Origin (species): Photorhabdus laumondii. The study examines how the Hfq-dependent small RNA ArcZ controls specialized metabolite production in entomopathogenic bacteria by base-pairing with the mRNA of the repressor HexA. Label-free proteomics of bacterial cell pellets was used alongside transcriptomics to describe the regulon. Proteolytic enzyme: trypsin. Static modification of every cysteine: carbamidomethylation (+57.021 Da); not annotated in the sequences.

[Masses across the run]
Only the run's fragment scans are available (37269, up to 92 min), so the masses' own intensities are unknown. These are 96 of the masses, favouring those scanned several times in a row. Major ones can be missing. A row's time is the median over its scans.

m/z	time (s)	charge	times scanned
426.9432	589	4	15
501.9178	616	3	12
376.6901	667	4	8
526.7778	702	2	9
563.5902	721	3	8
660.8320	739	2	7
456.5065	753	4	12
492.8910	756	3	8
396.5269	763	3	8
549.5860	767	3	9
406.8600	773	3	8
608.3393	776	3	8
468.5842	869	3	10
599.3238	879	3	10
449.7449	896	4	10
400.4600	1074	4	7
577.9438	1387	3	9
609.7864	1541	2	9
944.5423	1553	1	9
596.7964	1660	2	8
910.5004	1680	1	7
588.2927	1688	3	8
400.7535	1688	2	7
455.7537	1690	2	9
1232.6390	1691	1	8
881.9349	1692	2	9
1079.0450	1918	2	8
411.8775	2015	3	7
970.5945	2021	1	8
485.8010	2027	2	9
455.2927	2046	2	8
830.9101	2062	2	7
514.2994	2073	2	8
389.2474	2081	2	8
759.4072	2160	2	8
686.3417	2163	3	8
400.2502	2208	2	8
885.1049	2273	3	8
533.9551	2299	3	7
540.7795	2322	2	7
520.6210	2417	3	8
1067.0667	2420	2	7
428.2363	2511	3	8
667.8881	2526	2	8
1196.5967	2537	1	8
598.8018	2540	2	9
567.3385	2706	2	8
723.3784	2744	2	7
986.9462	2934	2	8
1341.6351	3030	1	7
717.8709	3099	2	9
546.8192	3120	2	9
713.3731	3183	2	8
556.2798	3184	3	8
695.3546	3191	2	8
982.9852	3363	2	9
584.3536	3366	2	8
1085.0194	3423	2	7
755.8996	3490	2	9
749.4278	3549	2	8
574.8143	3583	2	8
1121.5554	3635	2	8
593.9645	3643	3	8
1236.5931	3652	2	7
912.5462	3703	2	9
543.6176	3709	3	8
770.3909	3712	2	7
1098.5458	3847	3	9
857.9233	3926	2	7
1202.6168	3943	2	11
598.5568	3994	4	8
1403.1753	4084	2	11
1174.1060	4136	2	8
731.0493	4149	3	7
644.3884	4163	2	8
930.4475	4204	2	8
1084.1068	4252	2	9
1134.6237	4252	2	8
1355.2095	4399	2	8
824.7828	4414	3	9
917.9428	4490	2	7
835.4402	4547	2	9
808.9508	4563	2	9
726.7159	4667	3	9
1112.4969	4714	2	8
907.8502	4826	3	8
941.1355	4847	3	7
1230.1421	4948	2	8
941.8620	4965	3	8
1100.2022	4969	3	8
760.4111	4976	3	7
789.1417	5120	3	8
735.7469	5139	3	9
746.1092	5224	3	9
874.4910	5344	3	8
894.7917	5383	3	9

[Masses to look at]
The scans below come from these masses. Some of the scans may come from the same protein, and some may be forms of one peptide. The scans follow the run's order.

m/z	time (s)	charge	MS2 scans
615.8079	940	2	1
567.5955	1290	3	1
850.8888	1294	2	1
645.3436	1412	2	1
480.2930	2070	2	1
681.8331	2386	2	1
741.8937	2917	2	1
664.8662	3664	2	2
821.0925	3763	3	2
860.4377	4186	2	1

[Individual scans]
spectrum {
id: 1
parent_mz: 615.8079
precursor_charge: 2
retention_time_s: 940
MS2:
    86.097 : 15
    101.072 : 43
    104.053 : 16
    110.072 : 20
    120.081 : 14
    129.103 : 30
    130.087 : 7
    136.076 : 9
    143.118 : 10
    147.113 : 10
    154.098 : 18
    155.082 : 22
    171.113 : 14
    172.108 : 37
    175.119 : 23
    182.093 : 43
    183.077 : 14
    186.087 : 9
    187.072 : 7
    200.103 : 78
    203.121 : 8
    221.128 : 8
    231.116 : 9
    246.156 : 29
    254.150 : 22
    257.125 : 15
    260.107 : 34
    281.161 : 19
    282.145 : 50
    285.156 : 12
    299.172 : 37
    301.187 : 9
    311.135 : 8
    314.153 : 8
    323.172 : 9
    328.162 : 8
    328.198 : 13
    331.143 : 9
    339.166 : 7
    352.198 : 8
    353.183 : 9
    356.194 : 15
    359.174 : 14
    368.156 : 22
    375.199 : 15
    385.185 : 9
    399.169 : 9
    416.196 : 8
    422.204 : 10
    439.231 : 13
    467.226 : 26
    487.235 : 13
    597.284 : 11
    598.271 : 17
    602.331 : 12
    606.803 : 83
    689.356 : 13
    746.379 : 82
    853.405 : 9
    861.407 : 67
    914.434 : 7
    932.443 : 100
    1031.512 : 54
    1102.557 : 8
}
Putative IDs:
1. QAVADGSNIEAR (0.99)
Ions assigned:
86.097	Imm-L/I
101.072	a1
143.118	int(AV-CO)
171.113	int(AV)
172.108	a2
175.119	y1
182.093	b2-H2O
183.077	b2-NH3
187.072	int(AD)
200.103	b2
246.156	y2
281.161	b3-H2O
282.145	b3-NH3
299.172	b3
352.198	b4-H2O
353.183	b4-NH3
375.199	y3
422.204	y8-H2O²⁺
467.226	b5-H2O
602.331	y5
606.803	p-H2O²⁺
689.356	y6
746.379	y7
861.407	y8
914.434	y9-H2O
932.443	y9
1031.512	y10
1102.557	y11

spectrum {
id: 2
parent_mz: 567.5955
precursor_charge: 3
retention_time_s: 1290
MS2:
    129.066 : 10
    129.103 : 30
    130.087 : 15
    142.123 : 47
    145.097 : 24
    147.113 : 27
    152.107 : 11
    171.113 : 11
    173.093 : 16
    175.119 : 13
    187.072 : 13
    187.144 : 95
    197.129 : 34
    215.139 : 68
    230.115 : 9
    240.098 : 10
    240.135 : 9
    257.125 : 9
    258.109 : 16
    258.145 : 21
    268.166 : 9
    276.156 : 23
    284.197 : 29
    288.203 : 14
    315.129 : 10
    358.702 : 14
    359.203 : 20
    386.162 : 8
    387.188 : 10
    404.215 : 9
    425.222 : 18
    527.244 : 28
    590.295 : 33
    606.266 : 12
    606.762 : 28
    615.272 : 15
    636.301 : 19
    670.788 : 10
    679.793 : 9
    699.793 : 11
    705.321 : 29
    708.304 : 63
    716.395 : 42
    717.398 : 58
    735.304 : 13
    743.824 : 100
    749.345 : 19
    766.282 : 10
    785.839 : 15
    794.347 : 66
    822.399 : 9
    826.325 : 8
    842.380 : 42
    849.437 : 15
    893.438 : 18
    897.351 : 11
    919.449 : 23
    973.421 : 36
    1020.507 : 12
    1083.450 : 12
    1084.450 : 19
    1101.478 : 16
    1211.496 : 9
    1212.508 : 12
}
Putative IDs:
1. ITAGEQQMHDWQEK (0.99)
Ions assigned:
129.066	int(AG)
129.103	y1-H2O
130.087	y1-NH3
145.097	int(TA-CO)
147.113	y1
173.093	int(TA)
187.072	int(GE)
187.144	a2
197.129	b2-H2O
215.139	b2
230.115	int(TAG)
240.098	int(EQ-H2O)
257.125	int(QQ)
258.109	int(EQ)
258.145	y2-H2O
268.166	b3-H2O
276.156	y2
315.129	int(GEQ)
386.162	int(EQQ)
387.188	y3-NH3
404.215	y3
590.295	y4
606.266	y9-H2O²⁺
606.762	y9-NH3²⁺
615.272	y9²⁺
670.788	y10-H2O²⁺
679.793	y10²⁺
699.793	y11-NH3²⁺
705.321	y5
708.304	y11²⁺
735.304	y12-NH3²⁺
743.824	y12²⁺
785.839	y13-NH3²⁺
794.347	y13²⁺
842.380	y6
973.421	y7
1084.450	y8-NH3
1101.478	y8
1212.508	y9-NH3

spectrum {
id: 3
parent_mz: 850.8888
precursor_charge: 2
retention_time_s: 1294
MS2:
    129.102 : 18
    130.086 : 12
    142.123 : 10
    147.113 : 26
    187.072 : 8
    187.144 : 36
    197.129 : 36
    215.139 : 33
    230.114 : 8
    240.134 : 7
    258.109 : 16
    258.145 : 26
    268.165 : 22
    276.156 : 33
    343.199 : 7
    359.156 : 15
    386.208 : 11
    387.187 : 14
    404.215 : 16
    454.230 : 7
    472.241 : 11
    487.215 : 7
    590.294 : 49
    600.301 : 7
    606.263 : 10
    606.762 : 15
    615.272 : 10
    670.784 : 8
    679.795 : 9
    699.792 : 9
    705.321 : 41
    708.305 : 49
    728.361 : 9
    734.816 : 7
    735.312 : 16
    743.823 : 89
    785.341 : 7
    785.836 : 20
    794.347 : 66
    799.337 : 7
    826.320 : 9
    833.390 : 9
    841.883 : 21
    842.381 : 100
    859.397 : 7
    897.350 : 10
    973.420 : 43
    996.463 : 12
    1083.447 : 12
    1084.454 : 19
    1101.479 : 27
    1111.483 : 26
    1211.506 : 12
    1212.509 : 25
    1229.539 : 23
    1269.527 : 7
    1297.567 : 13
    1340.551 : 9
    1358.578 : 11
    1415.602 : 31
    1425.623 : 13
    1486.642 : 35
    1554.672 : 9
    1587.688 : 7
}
The same neutral mass as scan 2, in a different charge state and at about the same time. The peaks in common include that scan's y6, y7, y8, y9²⁺, y10²⁺, y11²⁺, y12²⁺ and y13²⁺.
Putative IDs:
1. ITAGEQQMHDWQEK (0.99)
Ions assigned:
129.102	y1-H2O
130.086	y1-NH3
147.113	y1
187.072	int(GE)
187.144	a2
197.129	b2-H2O
215.139	b2
230.114	int(TAG)
258.109	int(EQ)
258.145	y2-H2O
268.165	b3-H2O
276.156	y2
343.199	b4
359.156	int(TAGE)
386.208	y3-H2O
387.187	y3-NH3
404.215	y3
454.230	b5-H2O
472.241	b5
487.215	y7²⁺
590.294	y4
600.301	b6
606.263	y9-H2O²⁺
606.762	y9-NH3²⁺
615.272	y9²⁺
670.784	y10-H2O²⁺
679.795	y10²⁺
699.792	y11-NH3²⁺
705.321	y5
708.305	y11²⁺
728.361	b7
734.816	y12-H2O²⁺
735.312	y12-NH3²⁺
743.823	y12²⁺
785.341	y13-H2O²⁺
785.836	y13-NH3²⁺
794.347	y13²⁺
841.883	p-H2O²⁺
842.381	y6
859.397	b8
973.420	y7
996.463	b9
1084.454	y8-NH3
1101.479	y8
1111.483	b10
1212.509	y9-NH3
1229.539	y9
1297.567	b11
1358.578	y10
1415.602	y11
1425.623	b12
1486.642	y12
1554.672	b13
1587.688	y13

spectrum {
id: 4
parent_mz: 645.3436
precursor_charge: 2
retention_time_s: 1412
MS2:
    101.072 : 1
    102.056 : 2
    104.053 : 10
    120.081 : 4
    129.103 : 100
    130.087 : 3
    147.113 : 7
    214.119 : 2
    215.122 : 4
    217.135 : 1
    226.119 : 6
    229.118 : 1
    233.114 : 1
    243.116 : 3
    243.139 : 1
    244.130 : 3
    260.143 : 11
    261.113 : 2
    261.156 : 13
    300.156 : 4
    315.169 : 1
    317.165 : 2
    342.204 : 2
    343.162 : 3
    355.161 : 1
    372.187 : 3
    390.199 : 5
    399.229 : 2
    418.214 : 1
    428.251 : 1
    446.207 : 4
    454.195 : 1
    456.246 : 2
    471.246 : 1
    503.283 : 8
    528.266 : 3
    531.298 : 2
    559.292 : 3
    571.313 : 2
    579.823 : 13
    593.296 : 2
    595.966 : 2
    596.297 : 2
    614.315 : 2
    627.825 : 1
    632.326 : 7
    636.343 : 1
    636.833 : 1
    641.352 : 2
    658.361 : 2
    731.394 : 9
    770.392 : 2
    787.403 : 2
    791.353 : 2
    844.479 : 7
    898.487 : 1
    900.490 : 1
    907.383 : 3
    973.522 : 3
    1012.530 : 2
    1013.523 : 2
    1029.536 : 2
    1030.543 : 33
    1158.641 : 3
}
Putative IDs:
1. MKGEIVELENK (0.99)
Ions assigned:
102.056	Imm-E
104.053	Imm-M
129.103	y1-H2O
130.087	y1-NH3
147.113	y1
229.118	int(VE)
243.116	b2-NH3
244.130	y2-NH3
260.143	b2
261.156	y2
300.156	int(GEI)
315.169	int(KGE)
317.165	b3
342.204	int(EIV)
372.187	y3-H2O
390.199	y3
399.229	int(GEIV)
418.214	a4
428.251	int(KGEI)
446.207	b4
471.246	int(EIVE)
503.283	y4
531.298	a5
559.292	b5
571.313	y10-NH3²⁺
579.823	y10²⁺
614.315	y5-H2O
632.326	y5
636.343	p-H2O²⁺
636.833	p-NH3²⁺
658.361	b6
731.394	y6
787.403	b7
844.479	y7
900.490	b8
973.522	y8
1013.523	y9-NH3
1029.536	b9
1030.543	y9
1158.641	y10

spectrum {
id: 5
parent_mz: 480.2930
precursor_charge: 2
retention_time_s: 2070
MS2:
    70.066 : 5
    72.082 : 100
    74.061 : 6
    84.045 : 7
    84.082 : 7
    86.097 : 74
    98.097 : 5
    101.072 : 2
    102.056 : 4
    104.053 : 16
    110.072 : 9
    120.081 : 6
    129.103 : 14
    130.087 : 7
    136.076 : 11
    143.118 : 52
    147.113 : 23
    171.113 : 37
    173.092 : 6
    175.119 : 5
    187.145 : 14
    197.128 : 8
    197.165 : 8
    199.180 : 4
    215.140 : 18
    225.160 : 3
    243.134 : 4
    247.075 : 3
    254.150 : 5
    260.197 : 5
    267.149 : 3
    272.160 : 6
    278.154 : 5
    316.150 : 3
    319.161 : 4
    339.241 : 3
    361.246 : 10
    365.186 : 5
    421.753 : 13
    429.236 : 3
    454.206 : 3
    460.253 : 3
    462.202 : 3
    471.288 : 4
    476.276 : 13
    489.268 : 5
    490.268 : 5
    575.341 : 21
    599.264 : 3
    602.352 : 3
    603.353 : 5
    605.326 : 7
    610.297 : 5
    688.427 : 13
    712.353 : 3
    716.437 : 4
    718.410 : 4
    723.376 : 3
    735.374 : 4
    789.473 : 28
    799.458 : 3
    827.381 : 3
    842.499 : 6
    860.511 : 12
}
Putative IDs:
1. VATLVDTLK (0.99)
Ions assigned:
72.082	Imm-V
74.061	Imm-T
84.082	Imm-K-NH3
86.097	Imm-L/I
129.103	y1-H2O
130.087	y1-NH3
143.118	a2
147.113	y1
171.113	b2
173.092	int(AT)
187.145	int(TL-CO)
197.128	int(TL-H2O)
215.140	int(TL)
254.150	b3-H2O
260.197	y2
272.160	b3
316.150	int(VDT)
361.246	y3
421.753	y8-H2O²⁺
429.236	int(TLVD)
471.288	p-H2O²⁺
476.276	y4
575.341	y5
688.427	y6
789.473	y7
842.499	y8-H2O
860.511	y8

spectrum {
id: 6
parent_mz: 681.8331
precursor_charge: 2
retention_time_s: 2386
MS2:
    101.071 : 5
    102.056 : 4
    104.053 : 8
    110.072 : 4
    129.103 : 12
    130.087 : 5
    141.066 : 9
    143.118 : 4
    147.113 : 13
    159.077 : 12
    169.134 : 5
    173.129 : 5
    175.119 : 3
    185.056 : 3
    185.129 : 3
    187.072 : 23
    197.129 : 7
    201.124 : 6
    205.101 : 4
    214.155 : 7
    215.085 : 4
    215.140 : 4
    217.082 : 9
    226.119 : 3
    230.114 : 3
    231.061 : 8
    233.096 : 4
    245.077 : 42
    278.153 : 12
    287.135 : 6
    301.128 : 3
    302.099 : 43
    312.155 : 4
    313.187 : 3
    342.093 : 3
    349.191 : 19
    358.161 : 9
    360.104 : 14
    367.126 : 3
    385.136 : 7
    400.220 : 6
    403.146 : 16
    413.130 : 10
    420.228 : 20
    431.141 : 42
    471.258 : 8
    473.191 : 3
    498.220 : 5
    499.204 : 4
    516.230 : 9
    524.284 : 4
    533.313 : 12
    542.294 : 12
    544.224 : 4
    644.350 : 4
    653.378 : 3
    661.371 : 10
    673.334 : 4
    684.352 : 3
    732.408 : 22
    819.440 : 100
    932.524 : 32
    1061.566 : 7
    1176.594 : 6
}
Putative IDs:
1. ADDEISAQLAAMK (0.99)
Ions assigned:
101.071	Imm-Q
102.056	Imm-E
104.053	Imm-M
129.103	y1-H2O
130.087	y1-NH3
147.113	y1
159.077	a2
173.129	int(IS-CO)
185.129	int(LA)
187.072	b2
201.124	int(IS)
217.082	int(DE-CO)
231.061	int(DD)
245.077	int(DE)
278.153	y2
287.135	int(SAQ)
302.099	b3
313.187	int(AQL)
342.093	int(DDE-H2O)
349.191	y3
358.161	int(DEI)
360.104	int(DDE)
400.220	int(ISAQ)
403.146	a4
413.130	b4-H2O
420.228	y4
431.141	b4
473.191	int(DDEI)
516.230	a5
533.313	y5
544.224	b5
644.350	y6-NH3
661.371	y6
732.408	y7
819.440	y8
932.524	y9
1061.566	y10
1176.594	y11

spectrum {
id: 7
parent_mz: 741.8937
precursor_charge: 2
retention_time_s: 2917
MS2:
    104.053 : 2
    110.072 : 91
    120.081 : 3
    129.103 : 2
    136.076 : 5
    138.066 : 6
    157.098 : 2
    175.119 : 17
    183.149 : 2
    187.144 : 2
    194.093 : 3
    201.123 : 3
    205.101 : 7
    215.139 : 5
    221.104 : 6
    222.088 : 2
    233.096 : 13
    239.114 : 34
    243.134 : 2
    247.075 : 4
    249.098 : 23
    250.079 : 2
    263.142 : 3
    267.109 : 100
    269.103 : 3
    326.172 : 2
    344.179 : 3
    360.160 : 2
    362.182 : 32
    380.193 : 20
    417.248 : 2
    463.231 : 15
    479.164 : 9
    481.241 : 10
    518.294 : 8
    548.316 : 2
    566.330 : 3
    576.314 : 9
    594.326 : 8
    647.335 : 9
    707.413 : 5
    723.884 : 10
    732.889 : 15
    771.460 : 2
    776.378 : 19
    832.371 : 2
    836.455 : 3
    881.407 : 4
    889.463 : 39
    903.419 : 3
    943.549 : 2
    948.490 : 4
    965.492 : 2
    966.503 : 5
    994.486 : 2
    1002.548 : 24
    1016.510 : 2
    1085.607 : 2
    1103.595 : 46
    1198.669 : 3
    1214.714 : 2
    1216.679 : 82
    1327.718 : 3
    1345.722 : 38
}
Putative IDs:
1. HELTILEETLER (0.99)
Ions assigned:
110.072	Imm-H
175.119	y1
187.144	int(LT-CO)
215.139	int(LT)
239.114	a2
243.134	int(EL)
249.098	b2-H2O
267.109	b2
326.172	int(ELT-H2O)
344.179	int(ELT)
362.182	b3-H2O
380.193	b3
417.248	y3
463.231	b4-H2O
481.241	b4
518.294	y4
566.330	a5
576.314	b5-H2O
594.326	b5
647.335	y5
707.413	b6
732.889	p-H2O²⁺
776.378	y6
836.455	b7
889.463	y7
965.492	b8
1002.548	y8
1103.595	y9
1198.669	y10-H2O
1216.679	y10
1327.718	y11-H2O
1345.722	y11

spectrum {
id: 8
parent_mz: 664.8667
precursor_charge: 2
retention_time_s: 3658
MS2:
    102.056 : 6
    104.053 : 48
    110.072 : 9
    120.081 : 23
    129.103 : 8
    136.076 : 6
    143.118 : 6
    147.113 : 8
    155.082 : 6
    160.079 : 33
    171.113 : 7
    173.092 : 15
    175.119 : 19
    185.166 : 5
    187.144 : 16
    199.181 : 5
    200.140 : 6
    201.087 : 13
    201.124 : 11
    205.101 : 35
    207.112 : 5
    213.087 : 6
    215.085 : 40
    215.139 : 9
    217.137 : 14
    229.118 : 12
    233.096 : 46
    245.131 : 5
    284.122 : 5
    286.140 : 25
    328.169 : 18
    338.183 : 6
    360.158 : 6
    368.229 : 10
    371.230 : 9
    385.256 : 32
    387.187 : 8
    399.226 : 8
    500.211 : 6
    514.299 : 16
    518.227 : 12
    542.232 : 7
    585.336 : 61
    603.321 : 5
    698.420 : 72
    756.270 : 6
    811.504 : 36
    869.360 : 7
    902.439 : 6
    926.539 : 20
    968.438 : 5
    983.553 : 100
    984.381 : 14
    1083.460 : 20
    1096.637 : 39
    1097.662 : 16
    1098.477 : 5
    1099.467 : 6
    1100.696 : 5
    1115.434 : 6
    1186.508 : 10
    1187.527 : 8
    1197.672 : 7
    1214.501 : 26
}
Putative IDs:
1. MTIGDIIAEPLR (0.99)
Ions assigned:
102.056	Imm-E
104.053	Imm-M
143.118	int(IG-CO)
171.113	int(IG)
173.092	int(AE-CO)
175.119	y1
187.144	int(TI-CO)
201.087	int(AE)
201.124	int(DI-CO)
205.101	a2
215.085	b2-H2O
215.139	int(TI)
229.118	int(DI)
233.096	b2
286.140	int(IGD)
328.169	b3-H2O
368.229	y3-NH3
385.256	y3
387.187	int(TIGD)
399.226	int(IGDI)
514.299	y4
518.227	b5
585.336	y5
698.420	y6
811.504	y7
926.539	y8
983.553	y9
1096.637	y10

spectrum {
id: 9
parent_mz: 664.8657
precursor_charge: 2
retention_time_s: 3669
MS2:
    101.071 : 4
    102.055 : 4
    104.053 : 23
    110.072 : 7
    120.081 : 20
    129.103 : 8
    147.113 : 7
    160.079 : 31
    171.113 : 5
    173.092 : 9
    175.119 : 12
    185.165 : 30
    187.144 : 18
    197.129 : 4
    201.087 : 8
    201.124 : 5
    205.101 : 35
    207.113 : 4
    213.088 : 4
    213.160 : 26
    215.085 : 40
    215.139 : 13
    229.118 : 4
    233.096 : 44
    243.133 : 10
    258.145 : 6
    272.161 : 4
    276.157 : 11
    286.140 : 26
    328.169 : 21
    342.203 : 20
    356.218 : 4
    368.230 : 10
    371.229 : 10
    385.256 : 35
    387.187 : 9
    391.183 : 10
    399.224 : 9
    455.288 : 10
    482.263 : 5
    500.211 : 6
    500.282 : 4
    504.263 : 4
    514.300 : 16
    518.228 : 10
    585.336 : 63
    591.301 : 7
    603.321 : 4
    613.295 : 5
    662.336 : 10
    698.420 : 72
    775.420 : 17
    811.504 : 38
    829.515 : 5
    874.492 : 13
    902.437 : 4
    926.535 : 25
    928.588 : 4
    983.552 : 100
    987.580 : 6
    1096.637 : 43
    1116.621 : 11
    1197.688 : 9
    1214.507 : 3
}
The same precursor as scan 8 and at about the same time. Shared peaks include scan 8's y3, y4, y5, y6, y7, y8, y9 and y10.
Putative IDs:
1. MTIGDIIAEPLR (0.99)
Ions assigned:
102.055	Imm-E
104.053	Imm-M
171.113	int(IG)
173.092	int(AE-CO)
175.119	y1
187.144	int(TI-CO)
197.129	int(TI-H2O)
201.087	int(AE)
201.124	int(DI-CO)
205.101	a2
215.085	b2-H2O
215.139	int(TI)
229.118	int(DI)
233.096	b2
272.161	int(TIG)
286.140	int(IGD)
328.169	b3-H2O
342.203	int(DII)
368.230	y3-NH3
385.256	y3
387.187	int(TIGD)
399.224	int(IGDI)
514.300	y4
518.228	b5
585.336	y5
698.420	y6
811.504	y7
926.535	y8
983.552	y9
1096.637	y10
1197.688	y11

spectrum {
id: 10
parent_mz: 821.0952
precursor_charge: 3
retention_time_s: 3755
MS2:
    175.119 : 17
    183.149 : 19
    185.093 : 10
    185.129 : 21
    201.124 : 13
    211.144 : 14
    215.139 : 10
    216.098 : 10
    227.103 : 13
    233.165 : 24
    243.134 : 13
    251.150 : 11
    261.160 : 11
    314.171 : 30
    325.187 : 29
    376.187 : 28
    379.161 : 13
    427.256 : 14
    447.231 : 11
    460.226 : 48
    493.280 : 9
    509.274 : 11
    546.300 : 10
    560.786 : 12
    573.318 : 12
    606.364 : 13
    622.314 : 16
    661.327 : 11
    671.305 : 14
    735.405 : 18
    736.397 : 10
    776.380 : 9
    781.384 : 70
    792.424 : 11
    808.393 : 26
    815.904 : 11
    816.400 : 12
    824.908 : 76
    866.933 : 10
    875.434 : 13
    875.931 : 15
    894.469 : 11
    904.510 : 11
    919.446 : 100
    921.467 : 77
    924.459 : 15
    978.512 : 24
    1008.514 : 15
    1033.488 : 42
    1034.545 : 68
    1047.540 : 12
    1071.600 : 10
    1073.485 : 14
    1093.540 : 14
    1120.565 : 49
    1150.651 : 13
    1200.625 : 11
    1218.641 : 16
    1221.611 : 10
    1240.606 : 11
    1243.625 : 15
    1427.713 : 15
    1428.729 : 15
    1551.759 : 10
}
Putative IDs:
1. HIELLEGELPSPINPPSGCVFR (0.90)
Ions assigned:
175.119	y1
251.150	b2
325.187	int(PIN)
460.226	y8²⁺
493.280	b4
509.274	int(PSPIN)
606.364	b5
622.314	y11²⁺
735.405	b6
736.397	b6 iso1
792.424	b7
919.446	y8
921.467	b8
1033.488	y9
1034.545	b9
1200.625	b11-H2O
1218.641	b11
1243.625	y11
1427.713	y13
1428.729	y13 iso1

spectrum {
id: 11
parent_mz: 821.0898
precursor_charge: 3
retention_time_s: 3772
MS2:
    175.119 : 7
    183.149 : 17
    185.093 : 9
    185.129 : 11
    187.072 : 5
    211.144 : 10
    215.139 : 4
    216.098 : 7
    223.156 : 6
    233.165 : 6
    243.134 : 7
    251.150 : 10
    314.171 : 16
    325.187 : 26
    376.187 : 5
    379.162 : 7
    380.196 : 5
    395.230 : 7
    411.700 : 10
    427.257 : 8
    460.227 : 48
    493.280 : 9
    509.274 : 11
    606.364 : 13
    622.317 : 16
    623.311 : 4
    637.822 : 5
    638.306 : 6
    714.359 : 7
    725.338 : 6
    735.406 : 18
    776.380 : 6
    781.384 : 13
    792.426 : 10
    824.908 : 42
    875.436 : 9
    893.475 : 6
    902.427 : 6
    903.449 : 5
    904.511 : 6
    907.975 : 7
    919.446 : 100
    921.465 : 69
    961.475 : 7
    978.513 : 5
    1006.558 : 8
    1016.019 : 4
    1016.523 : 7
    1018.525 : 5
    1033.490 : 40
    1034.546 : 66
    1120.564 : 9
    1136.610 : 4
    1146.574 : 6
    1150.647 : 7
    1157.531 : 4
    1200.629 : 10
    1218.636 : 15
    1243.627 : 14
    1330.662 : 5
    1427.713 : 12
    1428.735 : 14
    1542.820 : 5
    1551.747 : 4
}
The same precursor as scan 10 and at about the same time. The peaks in common include scan 10's b11, y1, y8, y8²⁺, y9, y11, y11²⁺ and y13.
Putative IDs:
1. HIELLEGELPSPINPPSGCVFR (0.99)
Ions assigned:
175.119	y1
183.149	int(LP-CO)
185.093	int(PS)
187.072	int(EG)
211.144	int(LP)
215.139	int(IE-CO)
223.156	a2
243.134	int(IE)
251.150	b2
325.187	int(PIN)
380.196	b3
395.230	int(LPSP)
411.700	y7²⁺
460.227	y8²⁺
493.280	b4
509.274	int(PSPIN)
606.364	b5
622.317	y11²⁺
638.306	y5
714.359	y13²⁺
725.338	y6
735.406	b6
792.426	b7
893.475	a8
902.427	y8-NH3
919.446	y8
921.465	b8
1006.558	a9
1033.490	y9
1034.546	b9
1146.574	y10
1200.629	b11-H2O
1218.636	b11
1243.627	y11
1330.662	y12
1427.713	y13
1428.735	y13 iso1
1542.820	b14

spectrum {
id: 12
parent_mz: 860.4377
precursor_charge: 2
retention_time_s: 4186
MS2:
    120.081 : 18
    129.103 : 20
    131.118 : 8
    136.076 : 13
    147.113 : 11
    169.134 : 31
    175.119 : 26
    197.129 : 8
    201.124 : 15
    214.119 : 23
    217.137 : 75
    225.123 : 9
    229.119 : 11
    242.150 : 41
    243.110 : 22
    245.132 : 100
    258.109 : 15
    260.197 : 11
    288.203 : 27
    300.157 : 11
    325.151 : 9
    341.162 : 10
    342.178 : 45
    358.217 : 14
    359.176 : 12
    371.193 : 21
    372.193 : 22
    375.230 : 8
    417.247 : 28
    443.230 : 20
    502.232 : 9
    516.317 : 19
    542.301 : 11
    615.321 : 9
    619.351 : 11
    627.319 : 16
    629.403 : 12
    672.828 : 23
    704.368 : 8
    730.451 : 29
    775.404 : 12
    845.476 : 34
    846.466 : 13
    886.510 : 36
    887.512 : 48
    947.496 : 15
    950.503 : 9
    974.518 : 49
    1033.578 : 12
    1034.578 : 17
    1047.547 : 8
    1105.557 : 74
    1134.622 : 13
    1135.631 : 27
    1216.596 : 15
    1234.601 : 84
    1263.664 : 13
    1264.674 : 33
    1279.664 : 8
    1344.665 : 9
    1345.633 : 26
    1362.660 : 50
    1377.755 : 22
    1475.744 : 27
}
Putative IDs:
1. LMIQEMEDTLVEIR (0.99)
Ions assigned:
175.119	y1
201.124	int(VE-CO)
217.137	a2
229.119	int(VE)
242.150	int(IQ)
245.132	b2
258.109	int(QE)
288.203	y2
358.217	b3
371.193	int(IQE)
417.247	y3
502.232	int(MIQE)
516.317	y4
615.321	b5
629.403	y5
672.828	y11-H2O²⁺
730.451	y6
845.476	y7
846.466	y7 iso1
974.518	y8
1105.557	y9
1216.596	y10-H2O
1234.601	y10
1345.633	y11-NH3
1362.660	y11
1475.744	y12

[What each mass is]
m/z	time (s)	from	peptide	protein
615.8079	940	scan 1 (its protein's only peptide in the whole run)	QAVADGSNIEAR	yiaY (rests on one peptide)
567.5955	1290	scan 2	ITAGEQQMHDWQEK	pspA
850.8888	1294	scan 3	ITAGEQQMHDWQEK	pspA
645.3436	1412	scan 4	MKGEIVELENK	pspA
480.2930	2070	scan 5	VATLVDTLK	pspA
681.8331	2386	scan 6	ADDEISAQLAAMK	pspA
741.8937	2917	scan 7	HELTILEETLER	pspA
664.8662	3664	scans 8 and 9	MTIGDIIAEPLR	oppF
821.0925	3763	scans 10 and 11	HIELLEGELPSPINPPSGCVFR	oppF
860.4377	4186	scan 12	LMIQEMEDTLVEIR	pspA

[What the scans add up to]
- Scans 2, 3, 4, 5, 6, 7 and 12: 6 peptides of Phage shock protein PspA (pspA, A0A6L9JJ90). These scans cover residues 31-44, 61-74, 97-128 and 202-214 of its 224 residues.
- Scans 8, 9, 10 and 11: 2 peptides of Murein tripeptide/oligopeptide ABC transporter ATP binding protein OppF (oppF, A0A6L9JNI9). These scans cover residues 117-128 and 279-300 of its 333 residues.